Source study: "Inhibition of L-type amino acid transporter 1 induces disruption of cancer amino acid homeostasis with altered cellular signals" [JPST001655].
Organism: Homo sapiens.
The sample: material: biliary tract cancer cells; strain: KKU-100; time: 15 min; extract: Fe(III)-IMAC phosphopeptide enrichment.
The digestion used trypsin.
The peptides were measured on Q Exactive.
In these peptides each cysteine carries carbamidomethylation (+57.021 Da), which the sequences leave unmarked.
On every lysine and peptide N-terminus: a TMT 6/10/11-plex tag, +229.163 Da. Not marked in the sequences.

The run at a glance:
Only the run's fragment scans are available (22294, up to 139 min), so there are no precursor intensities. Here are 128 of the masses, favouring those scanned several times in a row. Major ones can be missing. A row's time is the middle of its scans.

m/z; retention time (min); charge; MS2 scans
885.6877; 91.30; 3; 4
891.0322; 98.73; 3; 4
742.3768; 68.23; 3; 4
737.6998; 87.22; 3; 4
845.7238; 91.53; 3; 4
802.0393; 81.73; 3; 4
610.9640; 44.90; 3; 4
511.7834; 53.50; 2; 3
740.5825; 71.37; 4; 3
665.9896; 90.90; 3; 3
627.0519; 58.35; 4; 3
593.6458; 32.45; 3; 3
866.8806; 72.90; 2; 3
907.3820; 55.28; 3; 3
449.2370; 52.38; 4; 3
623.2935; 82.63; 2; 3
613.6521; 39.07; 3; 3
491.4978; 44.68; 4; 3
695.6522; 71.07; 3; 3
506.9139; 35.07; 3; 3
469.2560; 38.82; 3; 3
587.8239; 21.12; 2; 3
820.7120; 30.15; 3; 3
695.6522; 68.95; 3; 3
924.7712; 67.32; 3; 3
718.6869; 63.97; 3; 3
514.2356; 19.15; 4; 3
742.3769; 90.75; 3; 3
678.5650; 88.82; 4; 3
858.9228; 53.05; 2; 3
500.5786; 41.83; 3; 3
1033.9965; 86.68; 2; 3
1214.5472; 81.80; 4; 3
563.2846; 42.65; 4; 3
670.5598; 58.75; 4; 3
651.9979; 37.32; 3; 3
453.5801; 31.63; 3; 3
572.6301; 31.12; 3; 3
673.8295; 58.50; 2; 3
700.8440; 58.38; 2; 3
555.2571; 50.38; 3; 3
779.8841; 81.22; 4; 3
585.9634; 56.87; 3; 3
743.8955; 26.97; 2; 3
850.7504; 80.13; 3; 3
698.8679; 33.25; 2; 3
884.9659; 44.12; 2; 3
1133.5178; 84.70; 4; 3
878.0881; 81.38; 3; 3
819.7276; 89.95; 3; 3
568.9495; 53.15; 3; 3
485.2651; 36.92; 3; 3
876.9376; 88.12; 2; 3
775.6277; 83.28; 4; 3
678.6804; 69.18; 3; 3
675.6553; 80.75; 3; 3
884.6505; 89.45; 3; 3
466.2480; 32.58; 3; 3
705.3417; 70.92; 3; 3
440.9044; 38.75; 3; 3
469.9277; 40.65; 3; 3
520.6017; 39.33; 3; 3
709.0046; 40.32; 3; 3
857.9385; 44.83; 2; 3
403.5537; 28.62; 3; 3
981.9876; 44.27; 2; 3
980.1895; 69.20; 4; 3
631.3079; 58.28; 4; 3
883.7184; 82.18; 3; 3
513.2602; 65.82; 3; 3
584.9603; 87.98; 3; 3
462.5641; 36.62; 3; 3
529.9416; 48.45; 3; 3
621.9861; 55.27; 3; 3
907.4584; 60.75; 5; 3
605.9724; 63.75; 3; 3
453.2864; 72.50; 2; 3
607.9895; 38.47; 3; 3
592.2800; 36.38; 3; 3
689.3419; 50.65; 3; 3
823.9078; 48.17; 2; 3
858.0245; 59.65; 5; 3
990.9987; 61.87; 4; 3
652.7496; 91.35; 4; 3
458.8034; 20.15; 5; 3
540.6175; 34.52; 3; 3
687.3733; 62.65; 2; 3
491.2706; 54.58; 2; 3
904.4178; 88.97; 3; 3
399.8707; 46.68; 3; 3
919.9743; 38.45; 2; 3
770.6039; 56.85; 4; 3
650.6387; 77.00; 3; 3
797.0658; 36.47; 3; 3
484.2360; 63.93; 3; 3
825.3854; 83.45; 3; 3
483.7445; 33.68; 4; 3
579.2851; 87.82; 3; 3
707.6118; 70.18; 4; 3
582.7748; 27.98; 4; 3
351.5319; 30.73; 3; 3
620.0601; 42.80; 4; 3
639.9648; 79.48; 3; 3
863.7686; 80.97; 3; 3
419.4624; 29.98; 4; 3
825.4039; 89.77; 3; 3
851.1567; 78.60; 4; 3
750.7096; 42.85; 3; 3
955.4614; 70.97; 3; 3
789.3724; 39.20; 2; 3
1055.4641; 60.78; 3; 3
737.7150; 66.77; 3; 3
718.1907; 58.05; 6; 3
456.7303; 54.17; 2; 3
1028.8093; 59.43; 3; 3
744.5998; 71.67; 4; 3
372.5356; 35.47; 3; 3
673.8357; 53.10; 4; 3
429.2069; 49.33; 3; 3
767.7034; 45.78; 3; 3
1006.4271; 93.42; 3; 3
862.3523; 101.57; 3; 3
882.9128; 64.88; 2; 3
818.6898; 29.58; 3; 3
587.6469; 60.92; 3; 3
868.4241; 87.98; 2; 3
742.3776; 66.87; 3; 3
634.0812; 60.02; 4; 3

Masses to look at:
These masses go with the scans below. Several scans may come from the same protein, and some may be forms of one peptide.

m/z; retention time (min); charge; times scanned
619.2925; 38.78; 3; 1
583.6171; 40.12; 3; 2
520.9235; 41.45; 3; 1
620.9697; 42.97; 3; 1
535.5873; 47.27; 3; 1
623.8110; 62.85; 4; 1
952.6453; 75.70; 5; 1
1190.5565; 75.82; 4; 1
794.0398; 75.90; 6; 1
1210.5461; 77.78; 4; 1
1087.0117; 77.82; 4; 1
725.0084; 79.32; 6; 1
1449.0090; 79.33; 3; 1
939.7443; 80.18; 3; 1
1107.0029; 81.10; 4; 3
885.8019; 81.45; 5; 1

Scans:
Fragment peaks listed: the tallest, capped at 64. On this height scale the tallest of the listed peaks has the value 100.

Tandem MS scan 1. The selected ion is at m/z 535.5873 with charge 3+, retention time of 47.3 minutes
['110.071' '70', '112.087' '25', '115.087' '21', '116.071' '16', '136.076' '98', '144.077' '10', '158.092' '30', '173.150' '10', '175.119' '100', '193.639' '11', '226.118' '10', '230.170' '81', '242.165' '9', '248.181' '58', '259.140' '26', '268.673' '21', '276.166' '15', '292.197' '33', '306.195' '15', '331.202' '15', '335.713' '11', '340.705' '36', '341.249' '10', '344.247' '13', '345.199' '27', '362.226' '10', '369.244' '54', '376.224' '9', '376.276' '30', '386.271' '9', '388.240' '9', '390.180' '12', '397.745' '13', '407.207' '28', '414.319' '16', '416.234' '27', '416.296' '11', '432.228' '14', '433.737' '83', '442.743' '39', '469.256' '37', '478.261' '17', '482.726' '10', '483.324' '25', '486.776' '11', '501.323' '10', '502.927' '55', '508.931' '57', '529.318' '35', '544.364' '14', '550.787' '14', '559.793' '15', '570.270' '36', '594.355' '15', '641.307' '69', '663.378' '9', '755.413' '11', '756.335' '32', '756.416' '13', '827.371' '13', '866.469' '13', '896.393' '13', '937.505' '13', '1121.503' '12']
Peak assignments: y1 +R 175.119, y2 +T 276.166, y3 +M 407.207, y4 +Y 570.270, y5 +A 641.307, y6 +D 756.335, y7 +A 827.371, b1 +R 386.271, b1++ 193.639, b2 +P 483.324, b2++ 242.165, b3++ +Q 306.195, b6++ +S(ph)AD 482.726, y1-NH3 158.092, y2-NH3 259.140, y3-NH3 390.180, y8-H3PO4 896.393, y10-H3PO4 1121.503, b3-NH3 594.355, b4-H3PO4++ 340.705, b5-H3PO4++ 376.224, b6-H3PO4 866.469, b6-H3PO4++ 433.737, b7-H3PO4 937.505, b7-H3PO4++ 469.256, b8-H3PO4++ 550.787, parent-H3PO4+++ 502.927, internal PQ 226.118, Imm-R-NH3 112.087, Imm-Y 136.076, tag ion 230.170
ID: RPQS(ph)ADAYMTR 99%

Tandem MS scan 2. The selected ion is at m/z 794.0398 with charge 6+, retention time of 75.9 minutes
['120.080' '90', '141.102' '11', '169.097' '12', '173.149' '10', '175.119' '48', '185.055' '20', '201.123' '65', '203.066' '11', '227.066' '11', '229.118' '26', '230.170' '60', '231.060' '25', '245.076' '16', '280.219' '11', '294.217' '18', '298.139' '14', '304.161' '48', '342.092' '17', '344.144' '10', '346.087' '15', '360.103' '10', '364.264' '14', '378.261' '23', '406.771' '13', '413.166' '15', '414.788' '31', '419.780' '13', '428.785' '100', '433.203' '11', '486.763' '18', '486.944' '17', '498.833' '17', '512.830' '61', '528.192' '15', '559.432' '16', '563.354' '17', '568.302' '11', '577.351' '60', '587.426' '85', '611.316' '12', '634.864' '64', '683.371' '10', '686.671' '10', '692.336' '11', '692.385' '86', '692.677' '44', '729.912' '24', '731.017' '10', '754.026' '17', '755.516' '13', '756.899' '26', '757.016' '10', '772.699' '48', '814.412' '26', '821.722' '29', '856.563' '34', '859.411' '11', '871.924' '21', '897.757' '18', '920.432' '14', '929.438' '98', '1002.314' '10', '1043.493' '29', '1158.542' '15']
Peak assignments: y1 +R 175.119, y2 +E 304.161, y3 +E 433.203, y8++ 486.763, y10++ +KE 729.912, y10+++ 486.944, y12+++ +ED 568.302, y13+++ +E 611.316, b1 +K 587.426, b1++ 294.217, b3 +PA 755.516, b3++ 378.261, b4 +T 856.563, b4++ 428.785, b6++ +PA 512.830, b7++ +E 577.351, b8++ +D 634.864, b10++ +DE 756.899, b11++ +D 814.412, b12++ +D 871.924, b13++ +D 929.438, b15++ +ID 1043.493, y18-H3PO4++ 1158.542, b4-H2O++ 419.780, b9-H2O++ 683.371, b13-H2O++ 920.432, a1 559.432, internal PA-CO 141.102, internal PA 169.097, internal DI-CO 201.123, internal DD-CO 203.066, internal ED-H2O 227.066, internal DI 229.118, internal DD 231.060, internal ED 245.076, internal PAE 298.139, internal EDD-H2O 342.092, internal DDI 344.144, internal DDD 346.087, internal EDD 360.103, internal PAED 413.166, internal PAEDD 528.192, Imm-F 120.080, tag ion 230.170
ID: KPATPAEDDEDDDIDLFGS(ph)DNEEEDKEAAQLREER 99%

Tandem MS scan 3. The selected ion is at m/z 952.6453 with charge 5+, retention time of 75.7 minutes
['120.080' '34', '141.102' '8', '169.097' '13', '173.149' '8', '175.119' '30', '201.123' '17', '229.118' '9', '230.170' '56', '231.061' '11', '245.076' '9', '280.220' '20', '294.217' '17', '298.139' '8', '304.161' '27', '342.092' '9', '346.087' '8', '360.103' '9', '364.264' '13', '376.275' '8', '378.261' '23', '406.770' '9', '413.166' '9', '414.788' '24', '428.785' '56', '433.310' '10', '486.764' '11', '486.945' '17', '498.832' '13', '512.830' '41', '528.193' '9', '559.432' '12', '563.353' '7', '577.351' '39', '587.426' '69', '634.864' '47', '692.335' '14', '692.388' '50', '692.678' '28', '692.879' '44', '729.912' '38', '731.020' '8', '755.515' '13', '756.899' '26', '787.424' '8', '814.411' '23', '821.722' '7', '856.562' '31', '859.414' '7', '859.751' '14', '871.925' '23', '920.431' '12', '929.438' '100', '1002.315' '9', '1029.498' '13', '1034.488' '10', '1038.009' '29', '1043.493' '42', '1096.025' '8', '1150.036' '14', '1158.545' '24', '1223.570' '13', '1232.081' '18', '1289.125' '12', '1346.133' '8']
Same neutral mass as scan 2, in a different charge state and at about the same time. The peaks in common include scan 2's b12++, b13++, b15++, y1, y2, y8++, y10++ and y10+++.
Peak assignments: y1 +R 175.119, y2 +E 304.161, y8++ 486.764, y10++ +KE 729.912, y10+++ 486.945, y11++ +D 787.424, y15++ 1038.009, b1 +K 587.426, b1++ 294.217, b3 +PA 755.515, b3++ 378.261, b4 +T 856.562, b4++ 428.785, b6++ +PA 512.830, b7++ +E 577.351, b8++ +D 634.864, b10++ +DE 756.899, b11++ +D 814.411, b12++ +D 871.925, b13++ +D 929.438, b15++ +ID 1043.493, y15-NH3++ 1029.498, y18-H3PO4++ 1158.545, y19-H3PO4++ 1232.081, y21-H3PO4++ 1346.133, b13-H2O++ 920.431, b15-H2O++ 1034.488, a1 559.432, internal PA-CO 141.102, internal PA 169.097, internal DI-CO 201.123, internal DI 229.118, internal DD 231.061, internal ED 245.076, internal PAE 298.139, internal EDD-H2O 342.092, internal DDD 346.087, internal EDD 360.103, internal PAED 413.166, internal PAEDD 528.193, Imm-F 120.080, tag ion 230.170
ID: KPATPAEDDEDDDIDLFGS(ph)DNEEEDKEAAQLREER 99%

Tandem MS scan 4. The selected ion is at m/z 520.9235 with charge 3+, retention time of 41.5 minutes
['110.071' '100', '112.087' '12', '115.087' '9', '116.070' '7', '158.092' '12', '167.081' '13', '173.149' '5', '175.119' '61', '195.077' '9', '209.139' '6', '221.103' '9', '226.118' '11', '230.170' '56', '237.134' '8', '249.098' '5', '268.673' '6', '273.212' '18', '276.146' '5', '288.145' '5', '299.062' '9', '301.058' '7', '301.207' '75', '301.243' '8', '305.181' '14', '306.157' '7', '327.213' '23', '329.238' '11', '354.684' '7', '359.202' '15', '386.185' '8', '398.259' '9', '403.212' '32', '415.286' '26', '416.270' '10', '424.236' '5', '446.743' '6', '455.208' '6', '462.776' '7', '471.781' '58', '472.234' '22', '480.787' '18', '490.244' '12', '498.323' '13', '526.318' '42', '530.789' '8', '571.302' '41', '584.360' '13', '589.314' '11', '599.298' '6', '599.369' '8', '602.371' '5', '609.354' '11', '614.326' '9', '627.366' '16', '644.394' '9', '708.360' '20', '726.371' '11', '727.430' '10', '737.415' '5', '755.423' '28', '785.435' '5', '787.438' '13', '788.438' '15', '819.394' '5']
Peak assignments: y1 +R 175.119, y2 +M 306.157, y3 +P 403.212, b1 +A 301.207, b2 +P 398.259, b3 +Q 526.318, b4 +T 627.366, b5 +Q 755.423, b6++ +H 446.743, y1-NH3 158.092, y3-NH3 386.185, y4-H3PO4 472.234, y5-H3PO4 571.302, y6-H3PO4 708.360, y6-H3PO4++ 354.684, b4-H2O 609.354, b5-H2O 737.415, b8-H3PO4++ 530.789, a1 273.212, a3 498.323, a4 599.369, a5 727.430, internal HV-CO 209.139, internal PQ 226.118, internal HV 237.134, Imm-H 110.071, Imm-R-NH3 112.087, tag ion 230.170
ID: APQTQHVS(ph)PMR 99%

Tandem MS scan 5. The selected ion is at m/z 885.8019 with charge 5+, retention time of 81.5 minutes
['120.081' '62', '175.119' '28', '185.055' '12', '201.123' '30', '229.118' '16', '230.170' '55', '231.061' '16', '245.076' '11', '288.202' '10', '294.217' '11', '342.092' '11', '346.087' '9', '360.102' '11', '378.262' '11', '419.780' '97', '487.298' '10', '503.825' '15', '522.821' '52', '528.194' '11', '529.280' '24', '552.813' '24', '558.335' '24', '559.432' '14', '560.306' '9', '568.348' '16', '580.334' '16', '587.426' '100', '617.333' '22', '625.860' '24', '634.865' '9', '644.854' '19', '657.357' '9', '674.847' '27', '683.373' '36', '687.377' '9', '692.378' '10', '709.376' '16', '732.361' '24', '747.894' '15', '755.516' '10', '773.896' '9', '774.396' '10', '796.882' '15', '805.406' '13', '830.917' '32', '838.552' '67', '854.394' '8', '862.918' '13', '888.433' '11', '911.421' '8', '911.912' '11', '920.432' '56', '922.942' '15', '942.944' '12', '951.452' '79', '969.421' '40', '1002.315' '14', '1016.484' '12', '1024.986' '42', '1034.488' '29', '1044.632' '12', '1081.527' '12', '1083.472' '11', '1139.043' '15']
Against scan 3, this peptide measures about 334.22 Da lighter. The peaks in common include that scan's b1, b1++, b3, b3++ and y1.
Peak assignments: y1 +R 175.119, y2 +L 288.202, y4 +AQ 487.298, y5 +A 558.335, y6 +E 687.377, y7 +K 1044.632, y7++ 522.821, y8++ +D 580.334, y9++ +E 644.854, y10++ +E 709.376, y11++ +E 773.896, y12++ +N 830.917, y13++ +D 888.433, b1 +K 587.426, b1++ 294.217, b3 +PA 755.516, b3++ 378.262, b6++ +T(ph)PA 552.813, b7++ +E 617.333, b8++ +D 674.847, b9++ +D 732.361, b10++ +E 796.882, b11++ +D 854.394, b12++ +D 911.912, b13++ +D 969.421, b15++ +ID 1083.472, y14-H3PO4++ 922.942, y15-H3PO4++ 951.452, y16-H3PO4++ 1024.986, y17-H3PO4++ 1081.527, y18-H3PO4++ 1139.043, b4-H3PO4 838.552, b4-H3PO4++ 419.780, b6-H3PO4++ 503.825, b7-H3PO4++ 568.348, b8-H3PO4++ 625.860, b9-H3PO4++ 683.373, b10-H3PO4++ 747.894, b11-H3PO4++ 805.406, b12-H3PO4++ 862.918, b13-H3PO4++ 920.432, b15-H3PO4++ 1034.488, a1 559.432, internal DI-CO 201.123, internal DI 229.118, internal DD 231.061, internal ED 245.076, internal EDD-H2O 342.092, internal DDD 346.087, internal EDD 360.102, internal PAEDD 528.194, Imm-F 120.081, tag ion 230.170, y11++ isotope 774.396
ID: KPAT(ph)PAEDDEDDDIDLFGS(ph)DNEEEDKEAAQLR 99%

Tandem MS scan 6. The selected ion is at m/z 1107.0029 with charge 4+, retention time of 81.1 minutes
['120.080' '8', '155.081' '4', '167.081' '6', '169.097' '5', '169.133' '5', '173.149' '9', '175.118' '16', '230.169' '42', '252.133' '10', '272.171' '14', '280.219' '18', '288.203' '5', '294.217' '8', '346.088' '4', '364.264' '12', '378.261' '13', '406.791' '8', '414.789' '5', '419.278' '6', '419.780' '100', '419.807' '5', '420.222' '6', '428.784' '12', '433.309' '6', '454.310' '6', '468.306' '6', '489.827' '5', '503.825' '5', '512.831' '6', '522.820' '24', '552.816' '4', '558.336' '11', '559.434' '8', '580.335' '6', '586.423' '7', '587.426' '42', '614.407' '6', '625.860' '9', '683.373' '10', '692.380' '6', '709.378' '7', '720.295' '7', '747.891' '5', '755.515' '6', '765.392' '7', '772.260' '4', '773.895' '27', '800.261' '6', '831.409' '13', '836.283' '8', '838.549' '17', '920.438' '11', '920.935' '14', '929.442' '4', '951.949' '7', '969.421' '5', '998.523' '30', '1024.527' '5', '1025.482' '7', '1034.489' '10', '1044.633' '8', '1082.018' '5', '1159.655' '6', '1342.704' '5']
The same neutral mass as scan 5, in a different charge state and at about the same time. Shared peaks include that scan's y1, y2, y5, y7, y7++, y8++, y10++ and y11++.
Peak assignments: y1 +R 175.118, y2 +L 288.203, y5 +AAQ 558.336, y7 +KE 1044.633, y7++ 522.820, y8 +D 1159.655, y8++ 580.335, y10++ +EE 709.378, y11++ +E 773.895, b1 +K 587.426, b1++ 294.217, b3 +PA 755.515, b3++ 378.261, b6++ +T(ph)PA 552.816, b13++ 969.421, b4-H3PO4 838.549, b4-H3PO4++ 419.780, b5-H3PO4++ 468.306, b6-H3PO4++ 503.825, b8-H3PO4++ 625.860, b9-H3PO4++ 683.373, b10-H3PO4++ 747.891, b13-H3PO4++ 920.438, b15-H3PO4++ 1034.489, a1 559.434, internal PA 169.097, internal DDD 346.088, Imm-F 120.080, tag ion 230.169, b13-H3PO4++ isotope 920.935
ID: KPAT(ph)PAEDDEDDDIDLFGS(ph)DNEEEDKEAAQLR 99%

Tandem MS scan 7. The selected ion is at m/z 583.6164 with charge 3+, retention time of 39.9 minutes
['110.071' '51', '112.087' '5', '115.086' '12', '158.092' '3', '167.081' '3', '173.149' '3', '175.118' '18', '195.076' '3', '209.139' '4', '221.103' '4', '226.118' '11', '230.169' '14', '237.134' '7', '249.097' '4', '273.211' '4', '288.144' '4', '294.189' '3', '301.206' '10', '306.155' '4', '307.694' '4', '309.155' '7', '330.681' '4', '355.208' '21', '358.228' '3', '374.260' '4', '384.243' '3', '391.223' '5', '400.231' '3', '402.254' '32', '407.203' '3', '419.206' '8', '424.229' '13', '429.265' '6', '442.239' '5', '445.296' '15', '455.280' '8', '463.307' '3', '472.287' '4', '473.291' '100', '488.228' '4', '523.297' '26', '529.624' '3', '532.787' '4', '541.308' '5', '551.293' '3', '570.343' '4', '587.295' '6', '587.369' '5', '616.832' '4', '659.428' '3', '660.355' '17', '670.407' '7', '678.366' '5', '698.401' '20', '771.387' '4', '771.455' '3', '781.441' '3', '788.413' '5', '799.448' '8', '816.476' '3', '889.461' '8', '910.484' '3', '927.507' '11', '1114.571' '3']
Peak assignments: y1 +R 175.118, y3 +PM(ox) 419.206, b1 +A 301.206, b2 +T 402.254, b3 +A 473.291, b4 +P 570.343, b5 +Q 698.401, b6 +T 799.448, b7 +Q 927.507, b8++ +H 532.787, y1-NH3 158.092, y3-CH4SO 355.208, y4-H3PO4 488.228, y5-H3PO4 587.295, b2-H2O 384.243, b3-H2O 455.280, b6-H2O 781.441, b7-NH3 910.484, b10-H3PO4++ 616.832, a1 273.211, a2 374.260, a3 445.296, a5 670.407, a6 771.455, internal HV-CO 209.139, internal PQ 226.118, internal HV 237.134, Imm-H 110.071, Imm-R-NH3 112.087, tag ion 230.169
ID: ATAPQTQHVS(ph)PM(ox)R 99%

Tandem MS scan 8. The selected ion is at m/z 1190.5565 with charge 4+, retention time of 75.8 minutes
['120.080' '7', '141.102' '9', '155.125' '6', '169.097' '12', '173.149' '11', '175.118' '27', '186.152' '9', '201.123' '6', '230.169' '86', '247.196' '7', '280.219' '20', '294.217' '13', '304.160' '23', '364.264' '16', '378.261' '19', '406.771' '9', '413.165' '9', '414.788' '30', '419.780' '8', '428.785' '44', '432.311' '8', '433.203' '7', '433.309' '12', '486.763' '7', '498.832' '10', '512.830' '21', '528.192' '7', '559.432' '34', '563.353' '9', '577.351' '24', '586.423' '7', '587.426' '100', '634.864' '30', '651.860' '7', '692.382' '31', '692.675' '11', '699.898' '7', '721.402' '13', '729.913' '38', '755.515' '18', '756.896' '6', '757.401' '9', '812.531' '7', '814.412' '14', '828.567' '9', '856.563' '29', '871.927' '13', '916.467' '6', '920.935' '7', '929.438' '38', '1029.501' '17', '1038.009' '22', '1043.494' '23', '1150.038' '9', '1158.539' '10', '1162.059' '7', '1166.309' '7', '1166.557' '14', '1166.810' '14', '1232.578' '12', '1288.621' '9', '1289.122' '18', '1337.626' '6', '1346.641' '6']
Same neutral mass as scan 2, in a different charge state and at about the same time. Recurring here: scan 2's b12++, b13++, b15++, y1, y2, y3, y8++ and y10++.
Peak assignments: y1 +R 175.118, y2 +E 304.160, y3 +E 433.203, y8++ 486.763, y10++ +KE 729.913, y13++ +EED 916.467, y15++ +NE 1038.009, b1 +K 587.426, b1++ 294.217, b3 +PA 755.515, b3++ 378.261, b4 +T 856.563, b4++ 428.785, b6++ +PA 512.830, b7++ +E 577.351, b8++ +D 634.864, b9++ +D 692.382, b10++ +E 756.896, b11++ +D 814.412, b12++ +D 871.927, b13++ +D 929.438, b15++ +ID 1043.494, y10-NH3++ 721.402, y15-NH3++ 1029.501, y18-H3PO4++ 1158.539, y20-H3PO4++ 1288.621, b4-H2O++ 419.780, a1 559.432, a4 828.567, internal PA-CO 141.102, internal PA 169.097, internal PAED 413.165, internal PAEDD 528.192, Imm-F 120.080, tag ion 230.169, b10++ isotope 757.401, y20-H3PO4++ isotope 1289.122
ID: KPATPAEDDEDDDIDLFGS(ph)DNEEEDKEAAQLREER 99%

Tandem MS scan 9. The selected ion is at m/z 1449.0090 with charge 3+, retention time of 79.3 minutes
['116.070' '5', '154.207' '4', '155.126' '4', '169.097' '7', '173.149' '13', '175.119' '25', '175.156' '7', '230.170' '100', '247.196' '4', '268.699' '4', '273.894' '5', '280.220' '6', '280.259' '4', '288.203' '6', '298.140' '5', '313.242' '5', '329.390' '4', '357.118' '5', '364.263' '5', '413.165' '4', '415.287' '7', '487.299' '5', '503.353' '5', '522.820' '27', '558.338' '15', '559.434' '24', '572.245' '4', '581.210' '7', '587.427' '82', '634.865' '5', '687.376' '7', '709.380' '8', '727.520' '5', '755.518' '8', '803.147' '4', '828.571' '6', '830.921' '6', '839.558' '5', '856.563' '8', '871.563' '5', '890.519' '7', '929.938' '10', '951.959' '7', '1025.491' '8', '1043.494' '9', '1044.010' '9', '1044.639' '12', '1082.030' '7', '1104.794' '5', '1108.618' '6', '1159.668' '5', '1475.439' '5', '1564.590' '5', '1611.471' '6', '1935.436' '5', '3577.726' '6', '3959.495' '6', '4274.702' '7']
Compared with scan 5, this peptide measures about 79.97 Da lighter. Shared peaks include scan 5's y2, y4, y5, y6, y7, y7++, y10++ and y12++. Shifted by that mass, divided by the ion's charge: that scan's b8++ to 634.865, b15++ to 1043.494.
Peak assignments: y1 +R 175.119, y2 +L 288.203, y4 +AQ 487.299, y5 +A 558.338, y6 +E 687.376, y7 +K 1044.639, y7++ 522.820, y8 +D 1159.668, y10++ +EE 709.380, y12++ +NE 830.921, b1 +K 587.427, b3 +PA 755.518, b4 +T 856.563, b8++ 634.865, b15++ 1043.494, a1 559.434, a3 727.520, a4 828.571, internal PA 169.097, internal PAE 298.140, internal PAED 413.165, tag ion 230.170
ID: KPATPAEDDEDDDIDLFGS(ph)DNEEEDKEAAQLR 90%

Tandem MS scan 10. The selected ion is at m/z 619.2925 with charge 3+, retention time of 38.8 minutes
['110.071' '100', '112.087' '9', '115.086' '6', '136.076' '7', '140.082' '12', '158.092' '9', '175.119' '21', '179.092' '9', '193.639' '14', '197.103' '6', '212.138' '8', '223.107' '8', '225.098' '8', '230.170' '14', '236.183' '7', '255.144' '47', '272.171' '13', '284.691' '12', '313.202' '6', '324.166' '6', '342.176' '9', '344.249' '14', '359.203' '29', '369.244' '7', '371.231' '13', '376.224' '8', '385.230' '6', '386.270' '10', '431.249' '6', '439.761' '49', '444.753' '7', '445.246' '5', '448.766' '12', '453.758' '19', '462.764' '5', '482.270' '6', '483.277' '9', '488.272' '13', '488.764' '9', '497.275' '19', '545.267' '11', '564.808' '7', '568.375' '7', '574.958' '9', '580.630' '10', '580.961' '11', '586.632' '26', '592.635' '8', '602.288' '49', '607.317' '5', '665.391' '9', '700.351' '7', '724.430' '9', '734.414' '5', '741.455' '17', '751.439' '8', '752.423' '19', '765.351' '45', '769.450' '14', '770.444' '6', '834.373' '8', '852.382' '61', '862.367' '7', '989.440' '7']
Peak assignments: y1 +R 175.119, y2 +P 272.171, y3 +S 359.203, y5 +GE 545.267, y6 +G 602.288, y7 +Y 765.351, y8 +S 852.382, y9 +H 989.440, b1 +R 386.270, b1++ 193.639, y1-NH3 158.092, y2-NH3 255.144, y3-NH3 342.176, y8-H2O 834.373, b3-H3PO4 568.375, b3-H3PO4++ 284.691, b4-H3PO4++ 313.202, b6-H3PO4 769.450, b6-H3PO4++ 385.230, b7-H3PO4++ 453.758, b8-H3PO4++ 497.275, b10-H3PO4++ 607.317, b12-H3PO4++ 700.351, parent-H3PO4+++ 586.632, internal SH-CO 197.103, internal SH 225.098, Imm-H 110.071, Imm-R-NH3 112.087, Imm-Y 136.076, tag ion 230.170
ID: RLS(ph)GGSHSYGGESPR 95%

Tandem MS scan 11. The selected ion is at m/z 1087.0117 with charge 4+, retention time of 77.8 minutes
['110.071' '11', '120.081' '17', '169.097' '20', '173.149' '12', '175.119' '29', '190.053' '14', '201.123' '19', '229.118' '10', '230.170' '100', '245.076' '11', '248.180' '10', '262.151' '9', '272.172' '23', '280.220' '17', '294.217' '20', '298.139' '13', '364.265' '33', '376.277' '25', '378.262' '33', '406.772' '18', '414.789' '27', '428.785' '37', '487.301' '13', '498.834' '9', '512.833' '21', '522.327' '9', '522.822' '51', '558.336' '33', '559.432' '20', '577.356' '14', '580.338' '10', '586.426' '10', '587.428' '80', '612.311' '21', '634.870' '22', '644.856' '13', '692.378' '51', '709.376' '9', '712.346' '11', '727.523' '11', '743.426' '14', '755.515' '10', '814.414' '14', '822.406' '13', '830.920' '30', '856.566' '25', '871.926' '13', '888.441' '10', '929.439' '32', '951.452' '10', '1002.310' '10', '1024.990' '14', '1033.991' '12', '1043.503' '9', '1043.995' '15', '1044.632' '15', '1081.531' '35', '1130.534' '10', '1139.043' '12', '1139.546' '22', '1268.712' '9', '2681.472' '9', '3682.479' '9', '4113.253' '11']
Same neutral mass as scan 9, at another charge, but 2 min earlier. Recurring here: scan 9's b15++, y1, y4, y5, y7, y7++, y10++ and y12++.
Peak assignments: y1 +R 175.119, y4 +AQL 487.301, y5 +A 558.336, y7 +KE 1044.632, y7++ 522.822, y8++ +D 580.338, y9++ +E 644.856, y10++ +E 709.376, y12++ +NE 830.920, y13++ +D 888.441, y17++ 1130.534, b1 +K 587.428, b1++ 294.217, b3 +PA 755.515, b3++ 378.262, b4 +T 856.566, b4++ 428.785, b6++ +PA 512.833, b7++ +E 577.356, b8 +D 1268.712, b8++ 634.870, b9++ +D 692.378, b11++ +ED 814.414, b12++ +D 871.926, b13++ +D 929.439, b15++ +ID 1043.503, y12-NH3++ 822.406, y15-H3PO4++ 951.452, y16-H3PO4++ 1024.990, y17-H3PO4++ 1081.531, y18-H3PO4++ 1139.043, a1 559.432, a3 727.523, internal PA 169.097, internal DI-CO 201.123, internal DI 229.118, internal ED 245.076, internal PAE 298.139, Imm-F 120.081, tag ion 230.170, y18-H3PO4++ isotope 1139.546
ID: KPATPAEDDEDDDIDLFGS(ph)DNEEEDKEAAQLR 99%

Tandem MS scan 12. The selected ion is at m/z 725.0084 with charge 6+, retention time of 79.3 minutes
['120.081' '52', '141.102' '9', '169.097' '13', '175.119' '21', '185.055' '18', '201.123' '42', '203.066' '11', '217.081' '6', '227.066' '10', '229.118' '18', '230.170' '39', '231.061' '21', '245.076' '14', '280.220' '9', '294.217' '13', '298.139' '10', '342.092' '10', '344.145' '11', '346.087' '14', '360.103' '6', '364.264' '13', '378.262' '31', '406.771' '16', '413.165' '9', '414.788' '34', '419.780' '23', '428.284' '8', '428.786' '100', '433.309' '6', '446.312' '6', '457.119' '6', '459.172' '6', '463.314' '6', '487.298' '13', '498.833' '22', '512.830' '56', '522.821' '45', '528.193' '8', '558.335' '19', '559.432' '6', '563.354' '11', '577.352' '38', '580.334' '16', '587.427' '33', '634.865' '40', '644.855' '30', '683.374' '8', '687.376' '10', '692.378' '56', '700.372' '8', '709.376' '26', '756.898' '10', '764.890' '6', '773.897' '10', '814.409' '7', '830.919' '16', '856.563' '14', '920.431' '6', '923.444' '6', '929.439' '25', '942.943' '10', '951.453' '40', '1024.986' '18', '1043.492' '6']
The same neutral mass as scan 9, in a different charge state and at about the same time. The peaks in common include scan 9's b15++, y1, y4, y5, y6, y7++, y10++ and y12++.
Peak assignments: y1 +R 175.119, y4 +AQL 487.298, y5 +A 558.335, y6 +E 687.376, y7++ +K 522.821, y8++ +D 580.334, y9++ +E 644.855, y10++ +E 709.376, y11++ +E 773.897, y12++ +N 830.919, b1 +K 587.427, b1++ 294.217, b3++ +PA 378.262, b4 +T 856.563, b4++ 428.786, b6++ +PA 512.830, b7++ +E 577.352, b8++ +D 634.865, b9++ +D 692.378, b10++ +E 756.898, b11++ +D 814.409, b13++ +DD 929.439, b15++ +ID 1043.492, y10-H2O++ 700.372, y11-H2O++ 764.890, y15-H3PO4++ 951.453, y16-H3PO4++ 1024.986, b4-H2O++ 419.780, b9-H2O++ 683.374, b13-H2O++ 920.431, a1 559.432, internal PA-CO 141.102, internal PA 169.097, internal DI-CO 201.123, internal DD-CO 203.066, internal ED-CO 217.081, internal ED-H2O 227.066, internal DI 229.118, internal DD 231.061, internal ED 245.076, internal PAE 298.139, internal EDD-H2O 342.092, internal DDI 344.145, internal DDD 346.087, internal EDD 360.103, internal PAED 413.165, internal DDDI 459.172, internal PAEDD 528.193, Imm-F 120.081, tag ion 230.170
ID: KPATPAEDDEDDDIDLFGS(ph)DNEEEDKEAAQLR 99%

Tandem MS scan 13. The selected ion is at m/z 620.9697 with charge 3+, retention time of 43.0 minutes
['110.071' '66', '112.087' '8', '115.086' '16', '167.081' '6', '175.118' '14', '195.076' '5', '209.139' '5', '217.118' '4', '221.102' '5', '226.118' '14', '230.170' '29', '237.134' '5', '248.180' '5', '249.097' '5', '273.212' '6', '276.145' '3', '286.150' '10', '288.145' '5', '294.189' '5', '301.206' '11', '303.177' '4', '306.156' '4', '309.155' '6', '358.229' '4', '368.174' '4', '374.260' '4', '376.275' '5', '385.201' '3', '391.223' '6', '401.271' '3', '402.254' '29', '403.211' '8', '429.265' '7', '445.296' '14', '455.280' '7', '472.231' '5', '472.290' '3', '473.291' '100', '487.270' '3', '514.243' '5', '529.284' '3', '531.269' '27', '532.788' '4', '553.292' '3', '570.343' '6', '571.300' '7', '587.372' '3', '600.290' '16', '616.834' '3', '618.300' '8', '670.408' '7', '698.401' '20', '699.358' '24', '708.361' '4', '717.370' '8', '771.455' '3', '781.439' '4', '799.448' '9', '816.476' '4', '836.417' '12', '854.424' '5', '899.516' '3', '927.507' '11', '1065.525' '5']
Compared with scan 4, the neutral mass is about 300.14 Da heavier. Recurring here: that scan's b1. Shifted by that mass: scan 4's b2 to 698.401 (b5 here), b4 to 927.507 (b7 here).
Peak assignments: y2 +RQ 303.177, y4 +PM 531.269, b1 +A 301.206, b2 +T 402.254, b3 +A 473.291, b4 +P 570.343, b5 +Q 698.401, b6 +T 799.448, b7 +Q 927.507, b8++ +H 532.788, y2-NH3 286.150, y4-NH3 514.243, y5-H3PO4 600.290, y6-H3PO4 699.358, y7-H3PO4 836.417, y9-H3PO4 1065.525, b3-H2O 455.280, b6-H2O 781.439, b10-H3PO4++ 616.834, a1 273.212, a2 374.260, a3 445.296, a5 670.408, a6 771.455, a7 899.516, internal HV-CO 209.139, internal PQ 226.118, internal HV 237.134, internal MR 288.145, internal PMR 385.201, Imm-H 110.071, Imm-R-NH3 112.087, tag ion 230.170
ID: ATAPQTQHVS(ph)PMRQ 99%

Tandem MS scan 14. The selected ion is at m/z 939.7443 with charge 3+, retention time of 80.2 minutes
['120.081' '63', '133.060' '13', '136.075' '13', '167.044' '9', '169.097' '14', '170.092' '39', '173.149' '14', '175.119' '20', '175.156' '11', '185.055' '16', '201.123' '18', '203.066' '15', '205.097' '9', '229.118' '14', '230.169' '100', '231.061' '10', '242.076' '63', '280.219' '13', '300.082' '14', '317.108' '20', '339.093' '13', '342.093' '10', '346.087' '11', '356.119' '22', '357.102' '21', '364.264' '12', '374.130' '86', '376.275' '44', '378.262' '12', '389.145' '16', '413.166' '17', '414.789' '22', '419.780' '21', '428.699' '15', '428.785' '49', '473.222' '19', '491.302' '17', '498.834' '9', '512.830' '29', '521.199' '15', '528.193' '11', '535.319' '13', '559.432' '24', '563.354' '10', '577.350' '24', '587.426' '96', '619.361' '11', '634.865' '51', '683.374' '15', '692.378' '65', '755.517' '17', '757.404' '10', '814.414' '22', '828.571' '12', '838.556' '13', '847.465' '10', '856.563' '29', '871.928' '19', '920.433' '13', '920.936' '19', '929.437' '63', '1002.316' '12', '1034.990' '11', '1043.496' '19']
Relative to scan 9, the neutral mass is about 1527.79 Da lighter. Shared peaks include scan 9's b1, b3, b4, b8++ and b15++.
Peak assignments: y1 +N 133.060, b1 +K 587.426, b3 +PA 755.517, b3++ 378.262, b4 +T 856.563, b4++ 428.785, b6++ +PA 512.830, b7++ +E 577.350, b8++ +D 634.865, b9++ +D 692.378, b11++ +ED 814.414, b12++ +D 871.928, b13++ +D 929.437, b15++ +ID 1043.496, y2-NH3 231.061, y3-H3PO4 317.108, y4-H3PO4 374.130, y5-H3PO4 521.199, b4-H2O 838.556, b4-H2O++ 419.780, b9-H2O++ 683.374, b13-H2O++ 920.433, b15-NH3++ 1034.990, a1 559.432, a4 828.571, internal PA 169.097, internal DI-CO 201.123, internal FG 205.097, internal DI 229.118, internal DDD 346.087, internal PAED 413.166, internal PAEDD 528.193, Imm-F 120.081, tag ion 230.169, b13-H2O++ isotope 920.936
ID: KPATPAEDDEDDDIDLFGS(ph)DN 99%

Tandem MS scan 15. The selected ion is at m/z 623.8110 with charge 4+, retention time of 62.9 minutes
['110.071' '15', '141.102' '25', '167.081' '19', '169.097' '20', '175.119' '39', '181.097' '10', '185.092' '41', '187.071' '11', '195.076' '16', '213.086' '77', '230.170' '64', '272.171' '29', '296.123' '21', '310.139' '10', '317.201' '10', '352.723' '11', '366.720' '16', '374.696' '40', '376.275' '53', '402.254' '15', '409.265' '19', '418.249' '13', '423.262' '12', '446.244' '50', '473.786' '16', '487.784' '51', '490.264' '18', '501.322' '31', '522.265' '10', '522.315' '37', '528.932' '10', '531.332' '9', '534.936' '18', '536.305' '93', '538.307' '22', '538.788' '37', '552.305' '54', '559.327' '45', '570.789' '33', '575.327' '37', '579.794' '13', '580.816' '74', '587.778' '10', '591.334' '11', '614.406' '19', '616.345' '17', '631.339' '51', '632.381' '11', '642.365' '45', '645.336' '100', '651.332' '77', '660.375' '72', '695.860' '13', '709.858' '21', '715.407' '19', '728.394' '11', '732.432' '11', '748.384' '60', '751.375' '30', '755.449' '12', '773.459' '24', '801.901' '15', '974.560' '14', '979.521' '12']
Peak assignments: y1 +R 175.119, y4 +PLH 522.315, b1 +S 317.201, b2 +E 446.244, b3 +L 559.327, b4 +T 660.375, b5 +L 773.459, y5-H3PO4 591.334, y6-H3PO4 728.394, y9-H3PO4++ 522.265, y10-H3PO4++ 570.789, b4-H2O 642.365, b5-H2O 755.449, a2 418.249, a3 531.332, a4 632.381, internal PDP 310.139, Imm-H 110.071, tag ion 230.170
ID: SELTLTPDPAPPM(ox)AHS(ph)PLHR 98%

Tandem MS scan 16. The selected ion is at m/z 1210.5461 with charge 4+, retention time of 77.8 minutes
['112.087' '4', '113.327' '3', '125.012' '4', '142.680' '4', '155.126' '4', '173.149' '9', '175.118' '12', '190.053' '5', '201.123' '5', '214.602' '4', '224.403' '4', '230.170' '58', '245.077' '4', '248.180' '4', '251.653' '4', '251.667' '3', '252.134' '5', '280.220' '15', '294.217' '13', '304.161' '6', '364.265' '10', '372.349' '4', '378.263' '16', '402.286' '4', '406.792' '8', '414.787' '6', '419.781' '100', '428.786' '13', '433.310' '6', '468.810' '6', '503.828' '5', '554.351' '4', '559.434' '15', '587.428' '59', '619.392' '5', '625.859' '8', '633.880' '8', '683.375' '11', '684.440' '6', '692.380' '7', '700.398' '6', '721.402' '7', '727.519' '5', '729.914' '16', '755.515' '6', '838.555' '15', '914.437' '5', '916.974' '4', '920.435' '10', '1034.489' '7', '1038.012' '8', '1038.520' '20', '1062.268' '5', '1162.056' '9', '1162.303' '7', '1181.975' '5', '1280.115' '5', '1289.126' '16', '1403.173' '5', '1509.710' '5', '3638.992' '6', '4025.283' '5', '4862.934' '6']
Against scan 8, this peptide measures about 79.96 Da heavier. Recurring here: that scan's b1, b1++, b3, b3++, y1, y2, y10++ and y15++.
Peak assignments: y1 +R 175.118, y2 +E 304.161, y10++ 729.914, y15++ 1038.012, b1 +K 587.428, b1++ 294.217, b3 +PA 755.515, b3++ 378.263, y10-NH3++ 721.402, b4-H3PO4 838.555, b4-H3PO4++ 419.781, b6-H3PO4++ 503.828, b8-H3PO4++ 625.859, b9-H3PO4++ 683.375, b13-H3PO4++ 920.435, b15-H3PO4++ 1034.489, a1 559.434, a3 727.519, internal ED 245.077, Imm-R-NH3 112.087, tag ion 230.170, y15++ isotope 1038.520
ID: KPAT(ph)PAEDDEDDDIDLFGS(ph)DNEEEDKEAAQLREER 90%

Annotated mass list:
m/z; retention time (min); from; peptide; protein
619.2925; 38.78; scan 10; RLS(ph)GGSHSYGGESPR; RAPGEF1
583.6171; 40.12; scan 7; ATAPQTQHVS(ph)PM(ox)R; EEF1D
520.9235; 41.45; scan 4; APQTQHVS(ph)PMR; EEF1D
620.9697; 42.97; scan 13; ATAPQTQHVS(ph)PMRQ; EEF1D
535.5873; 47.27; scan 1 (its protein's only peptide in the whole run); RPQS(ph)ADAYMTR; WDR47 (rests on one peptide)
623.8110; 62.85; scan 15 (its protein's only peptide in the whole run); SELTLTPDPAPPM(ox)AHS(ph)PLHR; SPHK2 (rests on one peptide)
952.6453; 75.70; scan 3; KPATPAEDDEDDDIDLFGS(ph)DNEEEDKEAAQLREER; EEF1D
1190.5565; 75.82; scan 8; KPATPAEDDEDDDIDLFGS(ph)DNEEEDKEAAQLREER; EEF1D
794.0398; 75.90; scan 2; KPATPAEDDEDDDIDLFGS(ph)DNEEEDKEAAQLREER; EEF1D
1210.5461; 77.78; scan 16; KPAT(ph)PAEDDEDDDIDLFGS(ph)DNEEEDKEAAQLREER; EEF1D
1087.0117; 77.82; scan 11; KPATPAEDDEDDDIDLFGS(ph)DNEEEDKEAAQLR; EEF1D
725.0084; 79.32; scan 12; KPATPAEDDEDDDIDLFGS(ph)DNEEEDKEAAQLR; EEF1D
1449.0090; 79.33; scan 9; KPATPAEDDEDDDIDLFGS(ph)DNEEEDKEAAQLR; EEF1D
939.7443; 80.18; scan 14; KPATPAEDDEDDDIDLFGS(ph)DN; EEF1D
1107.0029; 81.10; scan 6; KPAT(ph)PAEDDEDDDIDLFGS(ph)DNEEEDKEAAQLR; EEF1D
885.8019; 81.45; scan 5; KPAT(ph)PAEDDEDDDIDLFGS(ph)DNEEEDKEAAQLR; EEF1D

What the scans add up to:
- Scans 2, 3, 4, 5, 6, 7, 8, 9, 11, 12, 13, 14 and 16: 6 peptides of Elongation factor 1-delta (EEF1D, P29692). These scans cover residues 124-137 and 144-178 of its 281 residues.